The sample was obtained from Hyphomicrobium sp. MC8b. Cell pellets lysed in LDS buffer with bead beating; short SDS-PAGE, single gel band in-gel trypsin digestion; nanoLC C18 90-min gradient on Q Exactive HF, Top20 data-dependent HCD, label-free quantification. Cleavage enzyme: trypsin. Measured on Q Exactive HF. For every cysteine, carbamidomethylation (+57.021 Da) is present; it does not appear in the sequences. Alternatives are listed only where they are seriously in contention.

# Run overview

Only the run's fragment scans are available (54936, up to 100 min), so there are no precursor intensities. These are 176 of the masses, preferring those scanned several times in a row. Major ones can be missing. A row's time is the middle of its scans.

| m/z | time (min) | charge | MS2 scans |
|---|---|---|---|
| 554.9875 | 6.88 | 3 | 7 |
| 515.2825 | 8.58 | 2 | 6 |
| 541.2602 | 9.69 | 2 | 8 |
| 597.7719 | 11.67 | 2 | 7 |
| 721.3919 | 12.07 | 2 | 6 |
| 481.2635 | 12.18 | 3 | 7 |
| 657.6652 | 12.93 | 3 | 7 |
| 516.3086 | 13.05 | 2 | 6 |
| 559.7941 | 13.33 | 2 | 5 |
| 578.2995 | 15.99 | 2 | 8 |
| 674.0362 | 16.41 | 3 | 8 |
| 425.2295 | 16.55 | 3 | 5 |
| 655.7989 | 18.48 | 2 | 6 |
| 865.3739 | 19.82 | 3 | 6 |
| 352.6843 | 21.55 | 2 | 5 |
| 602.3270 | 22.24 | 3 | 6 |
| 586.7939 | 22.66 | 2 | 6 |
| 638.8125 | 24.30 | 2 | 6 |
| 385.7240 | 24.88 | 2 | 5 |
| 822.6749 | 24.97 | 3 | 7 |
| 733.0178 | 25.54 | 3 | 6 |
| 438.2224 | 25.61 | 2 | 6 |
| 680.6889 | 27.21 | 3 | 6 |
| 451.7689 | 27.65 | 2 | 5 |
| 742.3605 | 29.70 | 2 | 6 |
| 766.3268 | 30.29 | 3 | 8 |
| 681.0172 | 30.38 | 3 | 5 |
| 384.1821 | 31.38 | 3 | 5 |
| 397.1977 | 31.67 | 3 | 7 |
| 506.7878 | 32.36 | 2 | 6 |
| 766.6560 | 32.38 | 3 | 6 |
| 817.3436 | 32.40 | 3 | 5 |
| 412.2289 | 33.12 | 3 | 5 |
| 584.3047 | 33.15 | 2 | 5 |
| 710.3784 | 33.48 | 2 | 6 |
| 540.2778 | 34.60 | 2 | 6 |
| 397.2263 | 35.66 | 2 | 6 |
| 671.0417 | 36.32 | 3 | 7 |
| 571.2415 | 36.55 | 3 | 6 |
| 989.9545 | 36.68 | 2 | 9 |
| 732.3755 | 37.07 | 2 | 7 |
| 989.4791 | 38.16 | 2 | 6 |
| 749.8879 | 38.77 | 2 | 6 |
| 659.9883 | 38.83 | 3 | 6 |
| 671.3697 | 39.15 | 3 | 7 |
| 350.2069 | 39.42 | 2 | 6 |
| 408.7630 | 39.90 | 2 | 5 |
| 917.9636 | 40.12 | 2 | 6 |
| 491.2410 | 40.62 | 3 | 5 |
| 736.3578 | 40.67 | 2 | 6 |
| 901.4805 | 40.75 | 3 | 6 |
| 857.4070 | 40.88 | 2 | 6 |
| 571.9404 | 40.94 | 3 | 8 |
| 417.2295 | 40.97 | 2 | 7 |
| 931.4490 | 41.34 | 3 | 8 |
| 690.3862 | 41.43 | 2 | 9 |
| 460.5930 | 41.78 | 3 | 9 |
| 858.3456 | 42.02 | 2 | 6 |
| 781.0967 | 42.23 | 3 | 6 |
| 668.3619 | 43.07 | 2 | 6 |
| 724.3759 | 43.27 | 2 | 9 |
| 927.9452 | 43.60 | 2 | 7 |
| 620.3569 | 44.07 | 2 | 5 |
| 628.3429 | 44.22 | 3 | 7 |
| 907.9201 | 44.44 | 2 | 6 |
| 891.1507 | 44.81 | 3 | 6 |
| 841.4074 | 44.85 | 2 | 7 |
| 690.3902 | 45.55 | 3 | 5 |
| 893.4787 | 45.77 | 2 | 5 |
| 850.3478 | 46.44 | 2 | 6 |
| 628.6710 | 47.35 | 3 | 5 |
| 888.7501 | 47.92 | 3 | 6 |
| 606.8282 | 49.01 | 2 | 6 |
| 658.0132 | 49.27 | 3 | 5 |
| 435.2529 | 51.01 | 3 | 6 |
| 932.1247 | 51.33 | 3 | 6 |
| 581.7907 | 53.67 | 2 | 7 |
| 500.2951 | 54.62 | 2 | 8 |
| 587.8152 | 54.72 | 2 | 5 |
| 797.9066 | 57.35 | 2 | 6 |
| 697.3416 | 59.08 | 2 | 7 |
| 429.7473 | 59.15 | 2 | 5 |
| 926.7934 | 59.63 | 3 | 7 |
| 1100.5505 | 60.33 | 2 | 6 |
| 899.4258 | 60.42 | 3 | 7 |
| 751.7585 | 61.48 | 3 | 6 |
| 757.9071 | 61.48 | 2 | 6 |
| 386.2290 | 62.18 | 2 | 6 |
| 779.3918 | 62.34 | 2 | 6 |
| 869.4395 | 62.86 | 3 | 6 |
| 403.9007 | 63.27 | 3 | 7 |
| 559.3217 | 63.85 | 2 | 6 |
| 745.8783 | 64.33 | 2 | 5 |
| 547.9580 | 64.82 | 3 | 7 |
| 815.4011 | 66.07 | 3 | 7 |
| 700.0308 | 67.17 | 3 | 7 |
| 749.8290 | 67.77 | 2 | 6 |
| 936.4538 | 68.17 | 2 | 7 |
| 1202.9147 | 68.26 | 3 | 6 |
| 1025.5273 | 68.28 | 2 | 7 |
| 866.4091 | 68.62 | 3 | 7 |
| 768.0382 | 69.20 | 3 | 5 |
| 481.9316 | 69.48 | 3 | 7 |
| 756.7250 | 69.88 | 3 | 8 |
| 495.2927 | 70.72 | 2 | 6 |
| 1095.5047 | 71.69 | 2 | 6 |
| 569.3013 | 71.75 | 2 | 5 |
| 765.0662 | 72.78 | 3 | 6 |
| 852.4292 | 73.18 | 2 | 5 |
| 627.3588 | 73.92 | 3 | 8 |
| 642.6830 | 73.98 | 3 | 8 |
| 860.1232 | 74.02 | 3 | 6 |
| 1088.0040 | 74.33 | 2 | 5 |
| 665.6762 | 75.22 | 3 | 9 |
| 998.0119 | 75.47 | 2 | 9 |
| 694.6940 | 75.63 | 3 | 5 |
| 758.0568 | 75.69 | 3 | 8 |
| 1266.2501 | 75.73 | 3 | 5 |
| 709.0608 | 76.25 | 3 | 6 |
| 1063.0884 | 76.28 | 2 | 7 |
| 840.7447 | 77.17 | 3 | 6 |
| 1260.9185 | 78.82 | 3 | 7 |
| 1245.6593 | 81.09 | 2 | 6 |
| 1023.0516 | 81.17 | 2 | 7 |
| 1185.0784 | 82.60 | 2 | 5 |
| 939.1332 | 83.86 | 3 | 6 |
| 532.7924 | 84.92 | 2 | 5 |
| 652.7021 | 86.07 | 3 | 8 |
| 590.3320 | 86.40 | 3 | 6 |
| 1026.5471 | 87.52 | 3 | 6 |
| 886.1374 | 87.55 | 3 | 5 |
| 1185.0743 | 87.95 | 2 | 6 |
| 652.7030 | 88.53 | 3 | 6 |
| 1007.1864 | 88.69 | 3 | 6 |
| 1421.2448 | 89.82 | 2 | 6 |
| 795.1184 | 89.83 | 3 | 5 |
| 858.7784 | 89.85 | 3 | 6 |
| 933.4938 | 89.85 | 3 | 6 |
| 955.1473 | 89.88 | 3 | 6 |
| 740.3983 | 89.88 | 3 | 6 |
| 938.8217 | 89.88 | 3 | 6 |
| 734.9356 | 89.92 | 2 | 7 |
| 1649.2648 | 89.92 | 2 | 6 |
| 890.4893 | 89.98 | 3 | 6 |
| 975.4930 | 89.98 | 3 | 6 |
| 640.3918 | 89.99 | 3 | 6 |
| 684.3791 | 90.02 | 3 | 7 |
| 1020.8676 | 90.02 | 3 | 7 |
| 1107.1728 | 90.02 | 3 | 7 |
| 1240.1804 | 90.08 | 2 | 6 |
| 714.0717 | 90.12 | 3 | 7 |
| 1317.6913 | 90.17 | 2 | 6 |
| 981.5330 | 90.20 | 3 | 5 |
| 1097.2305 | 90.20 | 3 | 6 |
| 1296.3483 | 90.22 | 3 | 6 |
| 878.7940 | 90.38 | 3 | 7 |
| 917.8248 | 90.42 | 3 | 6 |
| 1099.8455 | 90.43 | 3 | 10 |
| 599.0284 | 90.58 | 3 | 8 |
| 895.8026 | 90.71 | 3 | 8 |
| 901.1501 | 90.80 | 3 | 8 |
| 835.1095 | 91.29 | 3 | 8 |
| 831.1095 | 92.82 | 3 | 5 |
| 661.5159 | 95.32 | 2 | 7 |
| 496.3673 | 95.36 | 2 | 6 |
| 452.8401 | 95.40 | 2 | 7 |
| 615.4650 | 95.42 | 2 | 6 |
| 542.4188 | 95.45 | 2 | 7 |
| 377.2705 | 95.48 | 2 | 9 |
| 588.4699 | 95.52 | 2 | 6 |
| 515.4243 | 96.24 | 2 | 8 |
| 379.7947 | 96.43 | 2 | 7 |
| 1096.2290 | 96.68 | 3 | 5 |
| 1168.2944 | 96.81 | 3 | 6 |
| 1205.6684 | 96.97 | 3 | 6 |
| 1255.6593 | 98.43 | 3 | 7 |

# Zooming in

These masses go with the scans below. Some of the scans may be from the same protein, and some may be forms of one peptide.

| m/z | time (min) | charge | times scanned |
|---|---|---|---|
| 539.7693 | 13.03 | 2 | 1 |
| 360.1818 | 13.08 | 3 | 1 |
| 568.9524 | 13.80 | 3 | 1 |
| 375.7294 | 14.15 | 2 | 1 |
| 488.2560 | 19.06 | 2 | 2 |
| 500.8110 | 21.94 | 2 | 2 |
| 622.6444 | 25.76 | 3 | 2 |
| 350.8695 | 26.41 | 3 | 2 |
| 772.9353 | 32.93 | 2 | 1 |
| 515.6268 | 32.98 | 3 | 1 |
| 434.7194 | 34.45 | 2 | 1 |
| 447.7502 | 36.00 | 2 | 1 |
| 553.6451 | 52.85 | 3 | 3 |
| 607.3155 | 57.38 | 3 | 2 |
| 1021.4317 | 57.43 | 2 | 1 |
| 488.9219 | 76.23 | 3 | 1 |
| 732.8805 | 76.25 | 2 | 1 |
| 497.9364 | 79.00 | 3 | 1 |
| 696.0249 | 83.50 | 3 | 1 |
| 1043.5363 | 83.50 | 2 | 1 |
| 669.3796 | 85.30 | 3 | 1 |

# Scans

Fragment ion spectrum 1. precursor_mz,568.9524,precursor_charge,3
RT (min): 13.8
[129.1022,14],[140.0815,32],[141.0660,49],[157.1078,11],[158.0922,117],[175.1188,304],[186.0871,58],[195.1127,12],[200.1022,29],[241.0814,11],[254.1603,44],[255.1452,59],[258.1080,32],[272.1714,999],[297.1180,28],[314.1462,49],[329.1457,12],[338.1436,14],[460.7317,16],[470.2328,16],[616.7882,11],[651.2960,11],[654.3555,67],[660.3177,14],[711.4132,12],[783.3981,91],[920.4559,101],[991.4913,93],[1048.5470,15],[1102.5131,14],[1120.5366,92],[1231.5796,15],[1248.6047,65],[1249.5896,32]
Matched peaks:
mz,ion
175.1188,y_1 +R
272.1714,y_2 +P
186.0871,b_2 +NA
314.1462,b_3 +Q
157.1078,y_1-18
254.1603,y_2-18
255.1452,y_2-17
470.2328,y_4-18
297.1180,b_3-17
158.0922,a_2
200.1022,int AQ
258.1080,int QE
329.1457,int AQE
338.1436,int EAH
Assignment: NAQEAHEAIRPTDPR
Match probability: 90%
From: DNA topoisomerase 1 (topA, A0A1I7N176, Hyphomicrobium facile)

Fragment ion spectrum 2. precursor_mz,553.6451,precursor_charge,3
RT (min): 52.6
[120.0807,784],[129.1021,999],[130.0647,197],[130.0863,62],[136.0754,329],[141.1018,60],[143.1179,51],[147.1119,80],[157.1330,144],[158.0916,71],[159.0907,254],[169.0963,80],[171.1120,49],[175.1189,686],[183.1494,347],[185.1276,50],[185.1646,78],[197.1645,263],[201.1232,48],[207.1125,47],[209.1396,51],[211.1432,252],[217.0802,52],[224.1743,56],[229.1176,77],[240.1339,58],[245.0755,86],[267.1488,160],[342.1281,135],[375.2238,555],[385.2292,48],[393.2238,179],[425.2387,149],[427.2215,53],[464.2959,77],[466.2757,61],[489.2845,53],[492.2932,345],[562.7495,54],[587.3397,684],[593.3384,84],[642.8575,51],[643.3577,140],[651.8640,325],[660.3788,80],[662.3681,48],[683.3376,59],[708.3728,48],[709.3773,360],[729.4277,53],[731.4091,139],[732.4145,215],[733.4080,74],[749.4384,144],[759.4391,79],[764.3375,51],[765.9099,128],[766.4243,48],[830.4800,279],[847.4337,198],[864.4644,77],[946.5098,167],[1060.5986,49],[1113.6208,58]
Matched peaks:
mz,ion
175.1189,y_1 +R
749.4384,y_6
375.2238,y_6^2
864.4644,y_7 +D
587.3397,y_10^2 +PLV
651.8640,y_11^2 +E
709.3773,y_12^2 +D
765.9099,y_13^2 +I
158.0916,y_1-17
385.2292,y_3-17
732.4145,y_6-17
847.4337,y_7-17
946.5098,y_8-17
642.8575,y_11-18^2
643.3577,y_11-17^2
224.1743,b_2-18
342.1281,int DEP
425.2387,int PLVD
136.0754,imm(Y)
Assignment: KIDEPLVDAYLARR
Match probability: 99%
From: DNA topoisomerase 1 (topA, A0A1I7N176, Hyphomicrobium facile)

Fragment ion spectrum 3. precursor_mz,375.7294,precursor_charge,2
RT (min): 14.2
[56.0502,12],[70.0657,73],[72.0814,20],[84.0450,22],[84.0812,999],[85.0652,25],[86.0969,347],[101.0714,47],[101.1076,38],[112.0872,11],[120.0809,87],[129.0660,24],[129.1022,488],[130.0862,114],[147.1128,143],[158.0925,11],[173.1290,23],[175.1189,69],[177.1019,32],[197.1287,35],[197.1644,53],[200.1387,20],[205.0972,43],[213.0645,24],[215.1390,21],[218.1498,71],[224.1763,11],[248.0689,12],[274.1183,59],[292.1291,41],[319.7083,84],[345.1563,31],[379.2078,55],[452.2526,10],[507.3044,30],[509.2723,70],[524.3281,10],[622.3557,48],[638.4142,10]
Matched peaks:
mz,ion
147.1128,y_1 +K
218.1498,y_2 +A
452.2526,y_4 +FS
509.2723,y_5 +G
622.3557,y_6 +L
129.1022,y_1-18
130.0862,y_1-17
200.1387,y_2-18
224.1763,b_2-18
101.1076,a_1
274.1183,int GFS-18
292.1291,int GFS
84.0812,imm(K-17)
86.0969,imm(L/I)
120.0809,imm(F)
Assignment: KLGFSAK
Match probability: 99%
From: DNA topoisomerase 1 (topA, A0A1I7N176, Hyphomicrobium facile)

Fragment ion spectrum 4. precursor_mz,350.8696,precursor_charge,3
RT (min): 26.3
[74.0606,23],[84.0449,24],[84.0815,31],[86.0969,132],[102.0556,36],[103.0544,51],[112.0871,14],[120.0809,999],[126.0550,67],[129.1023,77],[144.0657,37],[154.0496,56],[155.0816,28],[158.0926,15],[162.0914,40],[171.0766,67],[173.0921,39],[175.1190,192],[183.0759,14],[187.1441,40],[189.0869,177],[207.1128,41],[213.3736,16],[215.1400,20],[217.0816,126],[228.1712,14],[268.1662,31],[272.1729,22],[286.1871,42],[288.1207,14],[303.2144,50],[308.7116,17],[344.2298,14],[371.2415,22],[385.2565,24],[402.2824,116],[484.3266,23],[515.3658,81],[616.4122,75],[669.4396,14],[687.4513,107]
Matched peaks:
mz,ion
175.1190,y_1 +R
303.2144,y_2 +K
402.2824,y_3 +V
515.3658,y_4 +L
616.4122,y_5 +T
308.7116,y_5^2
687.4513,y_6 +A
344.2298,y_6^2
158.0926,y_1-17
286.1871,y_2-17
385.2565,y_3-17
669.4396,y_6-18
207.1128,a_2
155.0816,int AT-18
173.0921,int AT
187.1441,int TL-28
189.0869,int SE-28
215.1400,int TL
217.0816,int SE
228.1712,int VK
288.1207,int SEA
74.0606,imm(T)
84.0449,imm(E-18)
84.0815,imm(K-17)
86.0969,imm(L/I)
102.0556,imm(E)
112.0871,imm(R-17)
120.0809,imm(F)
Assignment: FSEATLVKR
Match probability: 99%
From: DNA topoisomerase 1 (topA, A0A1I7N176, Hyphomicrobium facile)

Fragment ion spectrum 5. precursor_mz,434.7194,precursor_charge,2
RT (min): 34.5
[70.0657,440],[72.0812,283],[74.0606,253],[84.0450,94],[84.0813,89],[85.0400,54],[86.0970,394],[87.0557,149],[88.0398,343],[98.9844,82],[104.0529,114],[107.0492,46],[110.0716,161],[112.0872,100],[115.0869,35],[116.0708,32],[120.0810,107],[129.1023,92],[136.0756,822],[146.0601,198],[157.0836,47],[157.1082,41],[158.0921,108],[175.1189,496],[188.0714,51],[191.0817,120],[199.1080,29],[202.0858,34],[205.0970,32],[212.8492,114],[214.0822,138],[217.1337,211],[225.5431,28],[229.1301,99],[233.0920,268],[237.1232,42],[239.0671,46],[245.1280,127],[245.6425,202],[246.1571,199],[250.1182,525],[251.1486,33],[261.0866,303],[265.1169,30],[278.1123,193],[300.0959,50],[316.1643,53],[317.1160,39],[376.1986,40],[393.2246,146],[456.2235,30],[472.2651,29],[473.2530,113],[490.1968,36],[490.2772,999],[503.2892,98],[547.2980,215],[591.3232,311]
Matched peaks:
mz,ion
175.1189,y_1 +R
246.1571,y_2 +A
393.2246,y_3 +F
490.2772,y_4 +P
245.6425,y_4^2
591.3232,y_5 +T
278.1123,b_2 +NY
157.1082,y_1-18
158.0921,y_1-17
229.1301,y_2-17
376.1986,y_3-17
472.2651,y_4-18
473.2530,y_4-17
261.0866,b_2-17
87.0557,a_1
250.1182,a_2
199.1080,int TP
217.1337,int PF-28
237.1232,int YT-28
245.1280,int PF
265.1169,int YT
316.1643,int PFA
70.0657,imm(P)
74.0606,imm(T)
112.0872,imm(R-17)
120.0810,imm(F)
136.0756,imm(Y)
Assignment: NYTPFAR
Match probability: 99%
From: DNA topoisomerase 1 (topA, A0A1I7N176, Hyphomicrobium facile)

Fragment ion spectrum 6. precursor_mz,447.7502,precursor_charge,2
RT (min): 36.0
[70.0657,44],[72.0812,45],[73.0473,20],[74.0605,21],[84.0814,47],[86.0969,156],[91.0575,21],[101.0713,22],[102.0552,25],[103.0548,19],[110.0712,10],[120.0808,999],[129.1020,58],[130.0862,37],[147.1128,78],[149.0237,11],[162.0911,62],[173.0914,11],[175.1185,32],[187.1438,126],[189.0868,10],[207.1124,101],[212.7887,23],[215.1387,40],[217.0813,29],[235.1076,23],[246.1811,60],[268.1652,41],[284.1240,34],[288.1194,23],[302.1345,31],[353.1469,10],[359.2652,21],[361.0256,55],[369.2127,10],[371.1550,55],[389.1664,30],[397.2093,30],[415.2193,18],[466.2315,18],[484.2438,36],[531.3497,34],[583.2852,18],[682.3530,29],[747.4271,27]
Compared with scan 4, the neutral mass is about 156.10 Da lighter. Shifted by that mass: scan 4's y_2 to 147.1128 (y_1 here), y_3 to 246.1811 (y_2 here), y_4 to 359.2652 (y_3 here), y_6 to 531.3497 (y_5 here).
Matched peaks:
mz,ion
147.1128,y_1 +K
246.1811,y_2 +V
359.2652,y_3 +L
531.3497,y_5 +AT
747.4271,y_7 +SE
235.1076,b_2 +FS
129.1020,y_1-18
130.0862,y_1-17
207.1124,a_2
173.0914,int AT
187.1438,int TL-28
189.0868,int SE-28
215.1387,int TL
217.0813,int SE
284.1240,int EAT-18
288.1194,int SEA
302.1345,int EAT
389.1664,int SEAT
415.2193,int EATL
72.0812,imm(V)
74.0605,imm(T)
84.0814,imm(K-17)
86.0969,imm(L/I)
102.0552,imm(E)
120.0808,imm(F)
Assignment: FSEATLVK
Match probability: 99%
From: DNA topoisomerase 1 (topA, A0A1I7N176, Hyphomicrobium facile)

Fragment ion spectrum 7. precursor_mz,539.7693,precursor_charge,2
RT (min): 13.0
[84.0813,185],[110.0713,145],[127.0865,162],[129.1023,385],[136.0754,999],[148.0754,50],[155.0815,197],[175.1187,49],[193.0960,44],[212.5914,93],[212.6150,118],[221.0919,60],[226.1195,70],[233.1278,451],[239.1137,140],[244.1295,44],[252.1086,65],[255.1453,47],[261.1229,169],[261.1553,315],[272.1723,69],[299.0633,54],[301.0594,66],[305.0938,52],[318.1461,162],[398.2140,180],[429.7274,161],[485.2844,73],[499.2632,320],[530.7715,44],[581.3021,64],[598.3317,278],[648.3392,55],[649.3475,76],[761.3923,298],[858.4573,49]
Matched peaks:
mz,ion
261.1553,y_2 +NK
398.2140,y_3 +H
499.2632,y_4 +T
598.3317,y_5 +V
761.3923,y_6 +Y
858.4573,y_7 +P
429.7274,y_7^2
221.0919,b_2 +YG
318.1461,b_3 +P
129.1023,y_1-18
244.1295,y_2-17
581.3021,y_5-17
193.0960,a_2
530.7715,p-18^2
127.0865,int GP-28
155.0815,int GP
233.1278,int PY-28
239.1137,int TH
252.1086,int HN
261.1229,int PY
84.0813,imm(K-17)
110.0713,imm(H)
136.0754,imm(Y)
Assignment: YGPYVTHNK
Match probability: 99%
From: DNA topoisomerase 1 (topA, A0A1I7N176, Hyphomicrobium facile)

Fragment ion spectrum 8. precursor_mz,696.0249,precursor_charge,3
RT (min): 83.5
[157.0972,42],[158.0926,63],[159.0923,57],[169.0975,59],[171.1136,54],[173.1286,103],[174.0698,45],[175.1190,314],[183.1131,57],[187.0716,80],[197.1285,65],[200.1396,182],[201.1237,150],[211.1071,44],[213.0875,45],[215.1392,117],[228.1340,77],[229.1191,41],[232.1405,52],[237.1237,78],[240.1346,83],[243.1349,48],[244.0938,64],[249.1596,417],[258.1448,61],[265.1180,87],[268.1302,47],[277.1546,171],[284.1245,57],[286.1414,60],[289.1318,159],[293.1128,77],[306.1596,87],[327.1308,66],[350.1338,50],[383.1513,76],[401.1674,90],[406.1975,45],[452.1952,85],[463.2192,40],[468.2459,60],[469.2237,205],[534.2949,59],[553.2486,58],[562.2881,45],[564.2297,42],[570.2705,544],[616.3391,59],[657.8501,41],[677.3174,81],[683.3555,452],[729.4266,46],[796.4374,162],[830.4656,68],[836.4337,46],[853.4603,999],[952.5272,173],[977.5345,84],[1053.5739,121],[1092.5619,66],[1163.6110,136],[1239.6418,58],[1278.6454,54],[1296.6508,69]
Matched peaks:
mz,ion
175.1190,y_1 +R
306.1596,y_2 +M
469.2237,y_3 +Y
570.2705,y_4 +T
683.3555,y_5 +I
796.4374,y_6 +L
853.4603,y_7 +G
952.5272,y_8 +V
1053.5739,y_9 +T
1239.6418,y_11 +GE
1296.6508,y_12 +G
277.1546,b_2 +LY
406.1975,b_3 +E
463.2192,b_4 +G
562.2881,b_5 +V
677.3174,b_6 +D
158.0926,y_1-17
289.1318,y_2-17
452.1952,y_3-17
553.2486,y_4-17
836.4337,y_7-17
1278.6454,y_12-18
249.1596,a_2
534.2949,a_5
157.0972,int GV
171.1136,int IG
173.1286,int TV-28
183.1131,int TV-18
187.0716,int EG
197.1285,int IT-18
201.1237,int TV
215.1392,int IT
228.1340,int IGG
229.1191,int DI
237.1237,int TY-28
240.1346,int TVG-18
244.0938,int GGE
258.1448,int TVG
265.1180,int TY
268.1302,int EGV-18
286.1414,int EGV
293.1128,int YE
350.1338,int YEG
401.1674,int EGVD
Assignment: LYEGVDIGGETVGLITYMR
Match probability: 99%
From: DNA topoisomerase 1 (topA, A0A1I7N176, Hyphomicrobium facile)

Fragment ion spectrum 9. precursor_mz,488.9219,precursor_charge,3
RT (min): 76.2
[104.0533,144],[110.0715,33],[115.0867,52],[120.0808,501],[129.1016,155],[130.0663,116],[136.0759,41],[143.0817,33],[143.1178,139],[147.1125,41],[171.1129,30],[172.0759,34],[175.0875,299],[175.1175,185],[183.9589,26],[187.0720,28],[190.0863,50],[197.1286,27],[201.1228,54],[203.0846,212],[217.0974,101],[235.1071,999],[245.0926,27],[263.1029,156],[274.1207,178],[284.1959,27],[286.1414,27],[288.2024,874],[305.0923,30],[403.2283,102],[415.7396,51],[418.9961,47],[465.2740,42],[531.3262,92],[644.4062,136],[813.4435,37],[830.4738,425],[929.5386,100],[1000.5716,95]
Matched peaks:
mz,ion
175.1175,y_1 +R
288.2024,y_2 +L
403.2283,y_3 +D
531.3262,y_4 +K
644.4062,y_5 +I
830.4738,y_7 +GE
415.7396,y_7^2
929.5386,y_8 +V
465.2740,y_8^2
1000.5716,y_9 +A
263.1029,b_2 +DF
813.4435,y_7-17
245.0926,b_2-18
235.1071,a_2
115.0867,int AA-28
143.0817,int AA
143.1178,int AV-28
171.1129,int AV
187.0720,int GE
203.0846,int MA
274.1207,int MAA
286.1414,int VGE
104.0533,imm(M)
120.0808,imm(F)
Assignment: DFMAAVGEIKDLR
Match probability: 99%
From: DNA topoisomerase 1 (topA, A0A1I7N176, Hyphomicrobium facile)

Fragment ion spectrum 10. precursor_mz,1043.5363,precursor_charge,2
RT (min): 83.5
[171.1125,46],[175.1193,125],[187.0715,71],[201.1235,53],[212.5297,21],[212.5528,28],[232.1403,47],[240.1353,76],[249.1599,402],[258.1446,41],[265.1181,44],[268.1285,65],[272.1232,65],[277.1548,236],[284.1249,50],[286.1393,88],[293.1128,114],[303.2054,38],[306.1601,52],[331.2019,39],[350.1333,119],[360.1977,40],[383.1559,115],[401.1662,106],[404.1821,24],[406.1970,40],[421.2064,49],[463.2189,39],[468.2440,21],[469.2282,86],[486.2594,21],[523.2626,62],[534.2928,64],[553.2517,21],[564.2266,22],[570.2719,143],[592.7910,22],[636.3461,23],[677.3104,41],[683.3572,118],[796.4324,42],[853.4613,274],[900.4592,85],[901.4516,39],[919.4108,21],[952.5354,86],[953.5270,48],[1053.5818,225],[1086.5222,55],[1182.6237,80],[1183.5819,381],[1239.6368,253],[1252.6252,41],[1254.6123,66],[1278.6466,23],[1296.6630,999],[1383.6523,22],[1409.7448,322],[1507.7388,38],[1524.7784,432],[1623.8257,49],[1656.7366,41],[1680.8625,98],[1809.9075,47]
Same neutral mass as scan 8, at another charge and at about the same time. Shared peaks include that scan's y_4, y_5, y_6, y_7, y_8, y_9, y_11 and y_12.
Matched peaks:
mz,ion
175.1193,y_1 +R
306.1601,y_2 +M
469.2282,y_3 +Y
570.2719,y_4 +T
683.3572,y_5 +I
796.4324,y_6 +L
853.4613,y_7 +G
952.5354,y_8 +V
1053.5818,y_9 +T
1182.6237,y_10 +E
1239.6368,y_11 +G
1296.6630,y_12 +G
1409.7448,y_13 +I
1524.7784,y_14 +D
1623.8257,y_15 +V
1680.8625,y_16 +G
1809.9075,y_17 +E
277.1548,b_2 +LY
406.1970,b_3 +E
463.2189,b_4 +G
677.3104,b_6 +VD
553.2517,y_4-17
1278.6466,y_12-18
1507.7388,y_14-17
249.1599,a_2
171.1125,int IG
187.0715,int EG
201.1235,int TV
240.1353,int TVG-18
258.1446,int TVG
265.1181,int TY
268.1285,int EGV-18
272.1232,int GVD
286.1393,int EGV
293.1128,int YE
350.1333,int YEG
401.1662,int EGVD
Assignment: LYEGVDIGGETVGLITYMR
Match probability: 90%
From: DNA topoisomerase 1 (topA, A0A1I7N176, Hyphomicrobium facile)

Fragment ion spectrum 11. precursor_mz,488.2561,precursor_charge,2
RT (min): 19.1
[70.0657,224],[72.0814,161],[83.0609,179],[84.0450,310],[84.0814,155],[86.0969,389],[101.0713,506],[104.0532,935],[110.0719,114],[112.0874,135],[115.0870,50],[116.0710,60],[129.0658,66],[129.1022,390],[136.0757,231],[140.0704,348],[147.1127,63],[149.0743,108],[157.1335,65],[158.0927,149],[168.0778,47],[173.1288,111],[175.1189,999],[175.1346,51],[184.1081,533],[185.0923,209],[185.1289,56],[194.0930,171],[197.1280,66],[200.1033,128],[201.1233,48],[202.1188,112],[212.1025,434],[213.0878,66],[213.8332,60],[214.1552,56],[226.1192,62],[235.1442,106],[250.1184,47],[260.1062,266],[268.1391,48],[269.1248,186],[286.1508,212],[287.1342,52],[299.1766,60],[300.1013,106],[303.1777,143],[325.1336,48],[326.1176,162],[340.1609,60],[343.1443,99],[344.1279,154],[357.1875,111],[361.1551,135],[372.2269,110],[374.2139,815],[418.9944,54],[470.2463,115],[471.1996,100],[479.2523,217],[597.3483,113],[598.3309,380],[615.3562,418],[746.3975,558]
Matched peaks:
mz,ion
175.1189,y_1 +R
303.1777,y_2 +Q
374.2139,y_3 +A
615.3562,y_5 +QI
746.3975,y_6 +M
361.1551,b_3 +QTM
158.0927,y_1-17
286.1508,y_2-17
357.1875,y_3-17
598.3309,y_5-17
212.1025,b_2-18
213.0878,b_2-17
343.1443,b_3-18
344.1279,b_3-17
471.1996,b_4-18
101.0713,a_1
202.1188,a_2
479.2523,p-18^2
157.1335,int IA-28
185.1289,int IA
200.1033,int AQ
260.1062,int MQ
84.0450,imm(Q-17)
86.0969,imm(L/I)
104.0532,imm(M)
112.0874,imm(R-17)
Assignment: QTMQIAQR
Match probability: 99%
From: DNA topoisomerase 1 (topA, A0A1I7N176, Hyphomicrobium facile)

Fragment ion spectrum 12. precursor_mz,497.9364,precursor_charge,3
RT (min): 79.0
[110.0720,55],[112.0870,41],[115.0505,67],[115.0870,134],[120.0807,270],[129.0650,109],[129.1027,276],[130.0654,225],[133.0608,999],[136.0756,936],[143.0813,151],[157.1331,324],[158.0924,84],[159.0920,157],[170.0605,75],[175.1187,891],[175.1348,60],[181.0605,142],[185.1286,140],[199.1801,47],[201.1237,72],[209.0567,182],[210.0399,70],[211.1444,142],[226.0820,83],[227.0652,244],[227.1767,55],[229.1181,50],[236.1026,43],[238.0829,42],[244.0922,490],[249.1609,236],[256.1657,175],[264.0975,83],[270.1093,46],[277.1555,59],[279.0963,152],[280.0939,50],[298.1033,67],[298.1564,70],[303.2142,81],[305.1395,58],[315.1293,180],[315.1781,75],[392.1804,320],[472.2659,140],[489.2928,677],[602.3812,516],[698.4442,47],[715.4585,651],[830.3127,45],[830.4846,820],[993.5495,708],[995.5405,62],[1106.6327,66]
Matched peaks:
mz,ion
175.1187,y_1 +R
303.2142,y_2 +K
489.2928,y_3 +W
602.3812,y_4 +I
715.4585,y_5 +L
830.4846,y_6 +D
993.5495,y_7 +Y
1106.6327,y_8 +L
244.0922,b_2 +DQ
315.1293,b_3 +A
158.0924,y_1-17
472.2659,y_3-17
226.0820,b_2-18
227.0652,b_2-17
298.1033,b_3-17
115.0870,int AA-28
143.0813,int AA
157.1331,int AL-28
185.1286,int AL
199.1801,int LI-28
201.1237,int DL-28
227.1767,int LI
229.1181,int DL
249.1609,int LY-28
256.1657,int AAL
277.1555,int LY
279.0963,int YD
315.1781,int WK
392.1804,int LYD
112.0870,imm(R-17)
136.0756,imm(Y)
159.0920,imm(W)
Assignment: DQAALYDLIWKR
Match probability: 99%
From: DNA topoisomerase 1 (topA, A0A1I7N176, Hyphomicrobium facile)

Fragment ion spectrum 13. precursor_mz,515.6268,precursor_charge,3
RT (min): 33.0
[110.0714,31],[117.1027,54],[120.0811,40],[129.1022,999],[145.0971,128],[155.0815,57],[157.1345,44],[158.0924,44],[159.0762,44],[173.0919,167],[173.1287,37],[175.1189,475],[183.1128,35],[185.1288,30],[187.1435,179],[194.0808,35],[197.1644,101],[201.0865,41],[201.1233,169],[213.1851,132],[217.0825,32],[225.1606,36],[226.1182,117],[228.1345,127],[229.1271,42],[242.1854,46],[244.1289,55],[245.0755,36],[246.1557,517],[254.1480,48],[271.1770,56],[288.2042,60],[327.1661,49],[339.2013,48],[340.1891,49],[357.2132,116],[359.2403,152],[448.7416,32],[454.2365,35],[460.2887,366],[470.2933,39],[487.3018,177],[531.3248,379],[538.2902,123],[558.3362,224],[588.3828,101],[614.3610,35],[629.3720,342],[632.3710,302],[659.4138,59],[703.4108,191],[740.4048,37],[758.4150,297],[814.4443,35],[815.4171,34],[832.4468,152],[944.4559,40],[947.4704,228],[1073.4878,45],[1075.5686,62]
Matched peaks:
mz,ion
175.1189,y_1 +R
288.2042,y_2 +I
359.2403,y_3 +A
460.2887,y_4 +T
531.3248,y_5 +A
632.3710,y_6 +T
703.4108,y_7 +A
832.4468,y_8 +E
947.4704,y_9 +D
1075.5686,y_10 +K
538.2902,y_10^2
242.1854,b_2 +KL
357.2132,b_3 +D
470.2933,b_4 +I
158.0924,y_1-17
271.1770,y_2-17
614.3610,y_6-18
814.4443,y_8-18
815.4171,y_8-17
225.1606,b_2-17
339.2013,b_3-18
340.1891,b_3-17
448.7416,b_8-17^2
226.1182,int ATA-18
244.1289,int ATA
Assignment: KLDIKDEATATAIR
Match probability: 99%
From: DNA topoisomerase 1 (topA, A0A1I7N176, Hyphomicrobium facile)

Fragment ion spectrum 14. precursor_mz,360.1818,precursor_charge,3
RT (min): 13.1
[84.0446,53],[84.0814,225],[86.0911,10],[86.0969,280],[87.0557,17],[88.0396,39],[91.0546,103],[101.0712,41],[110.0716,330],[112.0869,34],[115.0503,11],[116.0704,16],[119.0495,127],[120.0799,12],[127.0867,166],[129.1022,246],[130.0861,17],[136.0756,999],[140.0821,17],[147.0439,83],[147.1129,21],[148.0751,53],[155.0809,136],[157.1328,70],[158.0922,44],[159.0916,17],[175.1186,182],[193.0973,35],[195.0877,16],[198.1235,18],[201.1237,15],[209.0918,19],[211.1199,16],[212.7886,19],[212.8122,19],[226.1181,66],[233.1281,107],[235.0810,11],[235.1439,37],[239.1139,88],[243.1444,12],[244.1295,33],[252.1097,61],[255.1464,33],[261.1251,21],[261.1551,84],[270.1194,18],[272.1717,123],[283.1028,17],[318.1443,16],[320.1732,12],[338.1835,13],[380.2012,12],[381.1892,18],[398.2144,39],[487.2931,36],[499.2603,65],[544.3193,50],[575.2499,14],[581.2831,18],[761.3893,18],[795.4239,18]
Same neutral mass as scan 7, at another charge and at about the same time. Recurring here: scan 7's b_3, y_2, y_3, y_4 and y_6.
Matched peaks:
mz,ion
147.1129,y_1 +K
261.1551,y_2 +N
398.2144,y_3 +H
499.2603,y_4 +T
761.3893,y_6 +YV
318.1443,b_3 +YGP
129.1022,y_1-18
130.0861,y_1-17
243.1444,y_2-18
244.1295,y_2-17
380.2012,y_3-18
381.1892,y_3-17
193.0973,a_2
320.1732,int VTH-18
338.1835,int VTH
84.0814,imm(K-17)
87.0557,imm(N)
110.0716,imm(H)
136.0756,imm(Y)
Assignment: YGPYVTHNK
Match probability: 98%
From: DNA topoisomerase 1 (topA, A0A1I7N176, Hyphomicrobium facile)

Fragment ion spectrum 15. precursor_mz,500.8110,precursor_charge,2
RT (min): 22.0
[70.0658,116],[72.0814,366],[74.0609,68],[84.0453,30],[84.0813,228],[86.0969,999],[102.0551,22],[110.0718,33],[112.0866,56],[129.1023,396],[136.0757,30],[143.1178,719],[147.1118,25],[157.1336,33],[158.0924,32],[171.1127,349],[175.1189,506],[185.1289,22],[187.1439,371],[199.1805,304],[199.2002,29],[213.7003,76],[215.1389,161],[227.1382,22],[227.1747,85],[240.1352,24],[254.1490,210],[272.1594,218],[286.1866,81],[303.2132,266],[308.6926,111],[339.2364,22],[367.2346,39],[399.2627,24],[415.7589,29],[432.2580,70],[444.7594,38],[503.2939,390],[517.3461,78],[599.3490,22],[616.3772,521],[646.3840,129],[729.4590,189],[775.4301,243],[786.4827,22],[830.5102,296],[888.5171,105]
Matched peaks:
mz,ion
175.1189,y_1 +R
303.2132,y_2 +K
432.2580,y_3 +E
503.2939,y_4 +A
616.3772,y_5 +I
308.6926,y_5^2
729.4590,y_6 +L
830.5102,y_7 +T
415.7589,y_7^2
171.1127,b_2 +AV
272.1594,b_3 +T
158.0924,y_1-17
286.1866,y_2-17
599.3490,y_5-17
254.1490,b_3-18
367.2346,b_4-18
143.1178,a_2
157.1336,int IA-28
185.1289,int IA
187.1439,int TL-28
199.1805,int LI-28
215.1389,int TL
227.1747,int LI
399.2627,int TLIA
72.0814,imm(V)
74.0609,imm(T)
84.0453,imm(E-18)
84.0813,imm(K-17)
86.0969,imm(L/I)
102.0551,imm(E)
112.0866,imm(R-17)
Assignment: AVTLIAEKR
Match probability: 50%
Lower-ranked matches: AVTLLAEKR - 50%
From: DNA topoisomerase 1 (topA, A0A1I7N176, Hyphomicrobium facile)

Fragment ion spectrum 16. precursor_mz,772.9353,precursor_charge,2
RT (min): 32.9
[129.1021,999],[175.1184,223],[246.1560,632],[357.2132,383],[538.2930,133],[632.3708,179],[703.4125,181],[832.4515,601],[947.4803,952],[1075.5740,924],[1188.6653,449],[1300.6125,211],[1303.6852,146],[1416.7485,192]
The same neutral mass as scan 13, at another charge and at about the same time. Shared peaks include scan 13's b_3, y_1, y_6, y_7, y_8, y_9, y_10 and y_10^2.
Matched peaks:
mz,ion
175.1184,y_1 +R
632.3708,y_6
703.4125,y_7 +A
832.4515,y_8 +E
947.4803,y_9 +D
1075.5740,y_10 +K
538.2930,y_10^2
1188.6653,y_11 +I
1303.6852,y_12 +D
1416.7485,y_13 +L
357.2132,b_3 +KLD
Assignment: KLDIKDEATATAIR
Match probability: 99%
From: DNA topoisomerase 1 (topA, A0A1I7N176, Hyphomicrobium facile)

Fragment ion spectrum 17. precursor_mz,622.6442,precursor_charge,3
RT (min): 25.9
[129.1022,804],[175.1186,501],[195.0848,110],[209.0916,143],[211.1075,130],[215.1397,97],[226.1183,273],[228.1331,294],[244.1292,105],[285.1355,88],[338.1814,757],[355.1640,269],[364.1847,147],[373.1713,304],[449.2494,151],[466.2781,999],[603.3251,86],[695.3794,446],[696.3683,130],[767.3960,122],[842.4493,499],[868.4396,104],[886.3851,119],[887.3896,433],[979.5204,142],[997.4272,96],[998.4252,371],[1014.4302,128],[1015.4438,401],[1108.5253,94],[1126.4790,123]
Matched peaks:
mz,ion
175.1186,y_1 +R
466.2781,y_4 +PPP
695.3794,y_6 +TQ
842.4493,y_7 +F
979.5204,y_8 +H
244.1292,b_2 +DK
373.1713,b_3 +E
449.2494,y_4-17
226.1183,b_2-18
355.1640,b_3-18
285.1355,int HF
Assignment: DKEISADQHFTQPPPR
Match probability: 90%
From: DNA topoisomerase 1 (topA, A0A1I7N176, Hyphomicrobium facile)

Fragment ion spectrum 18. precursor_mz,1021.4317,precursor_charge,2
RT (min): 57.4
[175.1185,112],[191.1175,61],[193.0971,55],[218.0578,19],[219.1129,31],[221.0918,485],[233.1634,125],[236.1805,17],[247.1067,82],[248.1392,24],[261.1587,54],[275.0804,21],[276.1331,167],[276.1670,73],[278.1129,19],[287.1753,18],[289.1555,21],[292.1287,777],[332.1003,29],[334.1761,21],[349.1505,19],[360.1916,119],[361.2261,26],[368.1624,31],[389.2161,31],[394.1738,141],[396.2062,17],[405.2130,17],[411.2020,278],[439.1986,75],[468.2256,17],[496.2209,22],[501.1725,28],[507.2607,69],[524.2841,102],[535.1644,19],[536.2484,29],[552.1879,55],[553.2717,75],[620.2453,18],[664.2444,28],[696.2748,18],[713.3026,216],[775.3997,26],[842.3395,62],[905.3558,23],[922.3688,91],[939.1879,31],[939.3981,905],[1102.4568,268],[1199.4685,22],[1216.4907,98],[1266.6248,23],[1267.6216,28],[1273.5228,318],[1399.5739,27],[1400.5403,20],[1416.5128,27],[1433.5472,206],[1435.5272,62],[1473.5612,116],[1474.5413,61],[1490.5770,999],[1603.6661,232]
Matched peaks:
mz,ion
175.1185,y_1 +R
276.1670,y_2 +T
553.2717,y_4 +NY
713.3026,y_5 +C
842.3395,y_6 +E
939.3981,y_7 +P
1102.4568,y_8 +Y
1273.5228,y_10 +GN
1433.5472,y_11 +C
1490.5770,y_12 +G
1603.6661,y_13 +I
221.0918,b_2 +YG
292.1287,b_3 +A
439.1986,b_4 +F
536.2484,y_4-17
696.2748,y_5-17
922.3688,y_7-17
1199.4685,y_9-17
1473.5612,y_12-17
193.0971,a_2
411.2020,a_4
191.1175,int AF-28
218.0578,int GC
219.1129,int AF
233.1634,int FI-28
261.1587,int FI
275.0804,int CN
276.1331,int GAF
278.1129,int NY
332.1003,int CGN
389.2161,int GAFI
501.1725,int PECN
Assignment: YGAFIGCGNYPECNYTR
Match probability: 99%
From: DNA topoisomerase 1 (topA, A0A1I7N176, Hyphomicrobium facile)

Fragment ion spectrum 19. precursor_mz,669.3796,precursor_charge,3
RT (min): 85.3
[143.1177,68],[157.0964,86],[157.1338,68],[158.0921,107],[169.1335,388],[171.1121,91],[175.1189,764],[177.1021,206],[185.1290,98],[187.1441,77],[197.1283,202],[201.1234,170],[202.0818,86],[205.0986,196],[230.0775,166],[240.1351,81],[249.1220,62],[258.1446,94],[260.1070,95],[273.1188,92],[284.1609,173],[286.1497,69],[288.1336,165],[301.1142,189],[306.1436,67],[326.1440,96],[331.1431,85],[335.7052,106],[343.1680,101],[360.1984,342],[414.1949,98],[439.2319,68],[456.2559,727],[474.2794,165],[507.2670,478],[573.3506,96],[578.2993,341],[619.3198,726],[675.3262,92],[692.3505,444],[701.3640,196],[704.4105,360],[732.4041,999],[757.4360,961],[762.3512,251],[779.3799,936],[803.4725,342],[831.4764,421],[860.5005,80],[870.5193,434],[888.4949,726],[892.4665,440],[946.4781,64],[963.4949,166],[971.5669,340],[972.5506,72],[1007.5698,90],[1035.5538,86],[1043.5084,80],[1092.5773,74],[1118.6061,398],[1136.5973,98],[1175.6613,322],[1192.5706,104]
Matched peaks:
mz,ion
175.1189,y_1 +R
474.2794,y_3 +LW
573.3506,y_4 +V
335.7052,y_5^2 +P
757.4360,y_6 +S
870.5193,y_7 +L
971.5669,y_8 +T
1175.6613,y_10 +GF
456.2559,b_4
619.3198,b_5 +Y
732.4041,b_6 +L
831.4764,b_7 +V
888.4949,b_8 +G
1035.5538,b_9 +F
158.0921,y_1-17
439.2319,b_4-17
1118.6061,b_10-18
704.4105,a_6
803.4725,a_7
860.5005,a_8
1007.5698,a_9
157.0964,int VG
157.1338,int AL-28
169.1335,int PV-28
177.1021,int GF-28
185.1290,int AL
197.1283,int PV
201.1234,int LS
205.0986,int GF
249.1220,int FT
284.1609,int SPV
288.1336,int GFT-18
306.1436,int GFT
Assignment: RALDYLVGFTLSPVLWR
Match probability: 99%
From: DNA topoisomerase 1 (topA, A0A1I7N176, Hyphomicrobium facile)

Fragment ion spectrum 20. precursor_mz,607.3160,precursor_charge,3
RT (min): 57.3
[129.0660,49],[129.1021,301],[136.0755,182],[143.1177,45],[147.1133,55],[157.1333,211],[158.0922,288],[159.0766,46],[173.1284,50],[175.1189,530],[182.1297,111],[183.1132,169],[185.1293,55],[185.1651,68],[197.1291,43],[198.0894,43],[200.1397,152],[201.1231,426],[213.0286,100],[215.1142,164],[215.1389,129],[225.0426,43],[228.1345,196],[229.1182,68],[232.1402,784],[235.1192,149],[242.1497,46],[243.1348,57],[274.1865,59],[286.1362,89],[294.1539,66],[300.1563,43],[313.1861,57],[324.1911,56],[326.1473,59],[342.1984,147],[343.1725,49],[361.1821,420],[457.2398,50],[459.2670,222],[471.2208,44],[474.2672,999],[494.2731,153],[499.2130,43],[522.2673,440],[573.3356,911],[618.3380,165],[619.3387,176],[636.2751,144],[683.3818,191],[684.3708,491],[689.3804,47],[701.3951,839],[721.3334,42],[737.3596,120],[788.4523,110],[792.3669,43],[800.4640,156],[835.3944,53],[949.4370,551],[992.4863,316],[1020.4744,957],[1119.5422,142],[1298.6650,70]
Matched peaks: nothing assigned
Assignment: not identified

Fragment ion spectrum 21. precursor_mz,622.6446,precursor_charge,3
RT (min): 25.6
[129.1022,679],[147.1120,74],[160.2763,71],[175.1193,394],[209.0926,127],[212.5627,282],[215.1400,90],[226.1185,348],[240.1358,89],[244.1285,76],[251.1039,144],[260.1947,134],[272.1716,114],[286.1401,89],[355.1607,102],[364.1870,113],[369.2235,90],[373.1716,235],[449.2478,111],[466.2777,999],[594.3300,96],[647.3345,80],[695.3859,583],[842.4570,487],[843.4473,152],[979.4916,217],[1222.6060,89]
Same precursor as scan 17 and at about the same time. Shared peaks include that scan's b_2, b_3, y_1, y_4, y_6 and y_7.
Matched peaks:
mz,ion
175.1193,y_1 +R
272.1716,y_2 +P
369.2235,y_3 +P
466.2777,y_4 +P
594.3300,y_5 +Q
695.3859,y_6 +T
842.4570,y_7 +F
1222.6060,y_10 +DQH
244.1285,b_2 +DK
373.1716,b_3 +E
449.2478,y_4-17
226.1185,b_2-18
355.1607,b_3-18
Assignment: DKEISADQHFTQPPPR
Match probability: 99%
From: DNA topoisomerase 1 (topA, A0A1I7N176, Hyphomicrobium facile)

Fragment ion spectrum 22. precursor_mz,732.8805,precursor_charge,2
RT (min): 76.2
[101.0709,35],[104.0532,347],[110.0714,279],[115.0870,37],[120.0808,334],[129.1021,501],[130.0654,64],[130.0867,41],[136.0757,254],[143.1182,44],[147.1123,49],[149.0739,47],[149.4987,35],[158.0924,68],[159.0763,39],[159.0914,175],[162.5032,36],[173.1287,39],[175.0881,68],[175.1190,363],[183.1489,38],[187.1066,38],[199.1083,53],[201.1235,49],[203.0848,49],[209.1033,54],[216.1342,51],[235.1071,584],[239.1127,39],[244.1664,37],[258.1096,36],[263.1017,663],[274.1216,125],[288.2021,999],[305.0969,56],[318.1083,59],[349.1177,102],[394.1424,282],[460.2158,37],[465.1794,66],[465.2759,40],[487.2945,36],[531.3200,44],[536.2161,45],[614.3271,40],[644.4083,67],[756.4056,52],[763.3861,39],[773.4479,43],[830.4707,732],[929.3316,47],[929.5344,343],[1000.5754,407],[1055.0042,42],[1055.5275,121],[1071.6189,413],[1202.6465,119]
Same neutral mass as scan 9, at another charge and at about the same time. Shared peaks include that scan's y_1, y_2, y_4, y_5, y_7, y_8, y_8^2 and y_9.
Matched peaks:
mz,ion
175.1190,y_1 +R
288.2021,y_2 +L
531.3200,y_4 +KD
644.4083,y_5 +I
773.4479,y_6 +E
830.4707,y_7 +G
929.5344,y_8 +V
465.2759,y_8^2
1000.5754,y_9 +A
1071.6189,y_10 +A
1202.6465,y_11 +M
263.1017,b_2 +DF
394.1424,b_3 +M
465.1794,b_4 +A
536.2161,b_5 +A
158.0924,y_1-17
235.1071,a_2
175.0881,int MA-28
203.0848,int MA
274.1216,int MAA
104.0532,imm(M)
120.0808,imm(F)
Assignment: DFMAAVGEIKDLR
Match probability: 99%
From: DNA topoisomerase 1 (topA, A0A1I7N176, Hyphomicrobium facile)

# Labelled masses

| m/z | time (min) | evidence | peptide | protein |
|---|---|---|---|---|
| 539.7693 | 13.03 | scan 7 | YGPYVTHNK | topA |
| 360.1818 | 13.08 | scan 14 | YGPYVTHNK | topA |
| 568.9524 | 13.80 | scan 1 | NAQEAHEAIRPTDPR | topA |
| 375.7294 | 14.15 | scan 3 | KLGFSAK | topA |
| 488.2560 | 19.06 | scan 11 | QTMQIAQR | topA |
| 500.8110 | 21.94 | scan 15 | AVTLIAEKR (I or L uncertain) | topA |
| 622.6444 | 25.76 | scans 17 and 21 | DKEISADQHFTQPPPR | topA |
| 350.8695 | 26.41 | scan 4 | FSEATLVKR | topA |
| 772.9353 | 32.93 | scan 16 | KLDIKDEATATAIR | topA |
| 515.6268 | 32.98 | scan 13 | KLDIKDEATATAIR | topA |
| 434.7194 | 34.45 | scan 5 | NYTPFAR | topA |
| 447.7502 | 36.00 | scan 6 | FSEATLVK | topA |
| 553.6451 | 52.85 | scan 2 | KIDEPLVDAYLARR | topA |
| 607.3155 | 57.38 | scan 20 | not assigned | - |
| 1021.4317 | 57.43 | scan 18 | YGAFIGCGNYPECNYTR | topA |
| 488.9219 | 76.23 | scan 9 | DFMAAVGEIKDLR | topA |
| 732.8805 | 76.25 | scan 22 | DFMAAVGEIKDLR | topA |
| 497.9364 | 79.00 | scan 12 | DQAALYDLIWKR | topA |
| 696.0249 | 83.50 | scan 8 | LYEGVDIGGETVGLITYMR | topA |
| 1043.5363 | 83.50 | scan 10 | LYEGVDIGGETVGLITYMR | topA |
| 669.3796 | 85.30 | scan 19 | RALDYLVGFTLSPVLWR | topA |

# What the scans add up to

- Scans 1, 2, 3, 4, 5, 6, 7, 8, 9, 10, 11, 12, 13, 14, 15, 16, 17, 18, 19, 21 and 22: 16 peptides of DNA topoisomerase 1 (topA, A0A1I7N176, Hyphomicrobium facile). These scans cover residues 130-159, 222-235, 273-306, 331-337, 345-359, 372-383, 468-492, 577-589, 634-650, 776-784 and 820-828 of its 918 residues.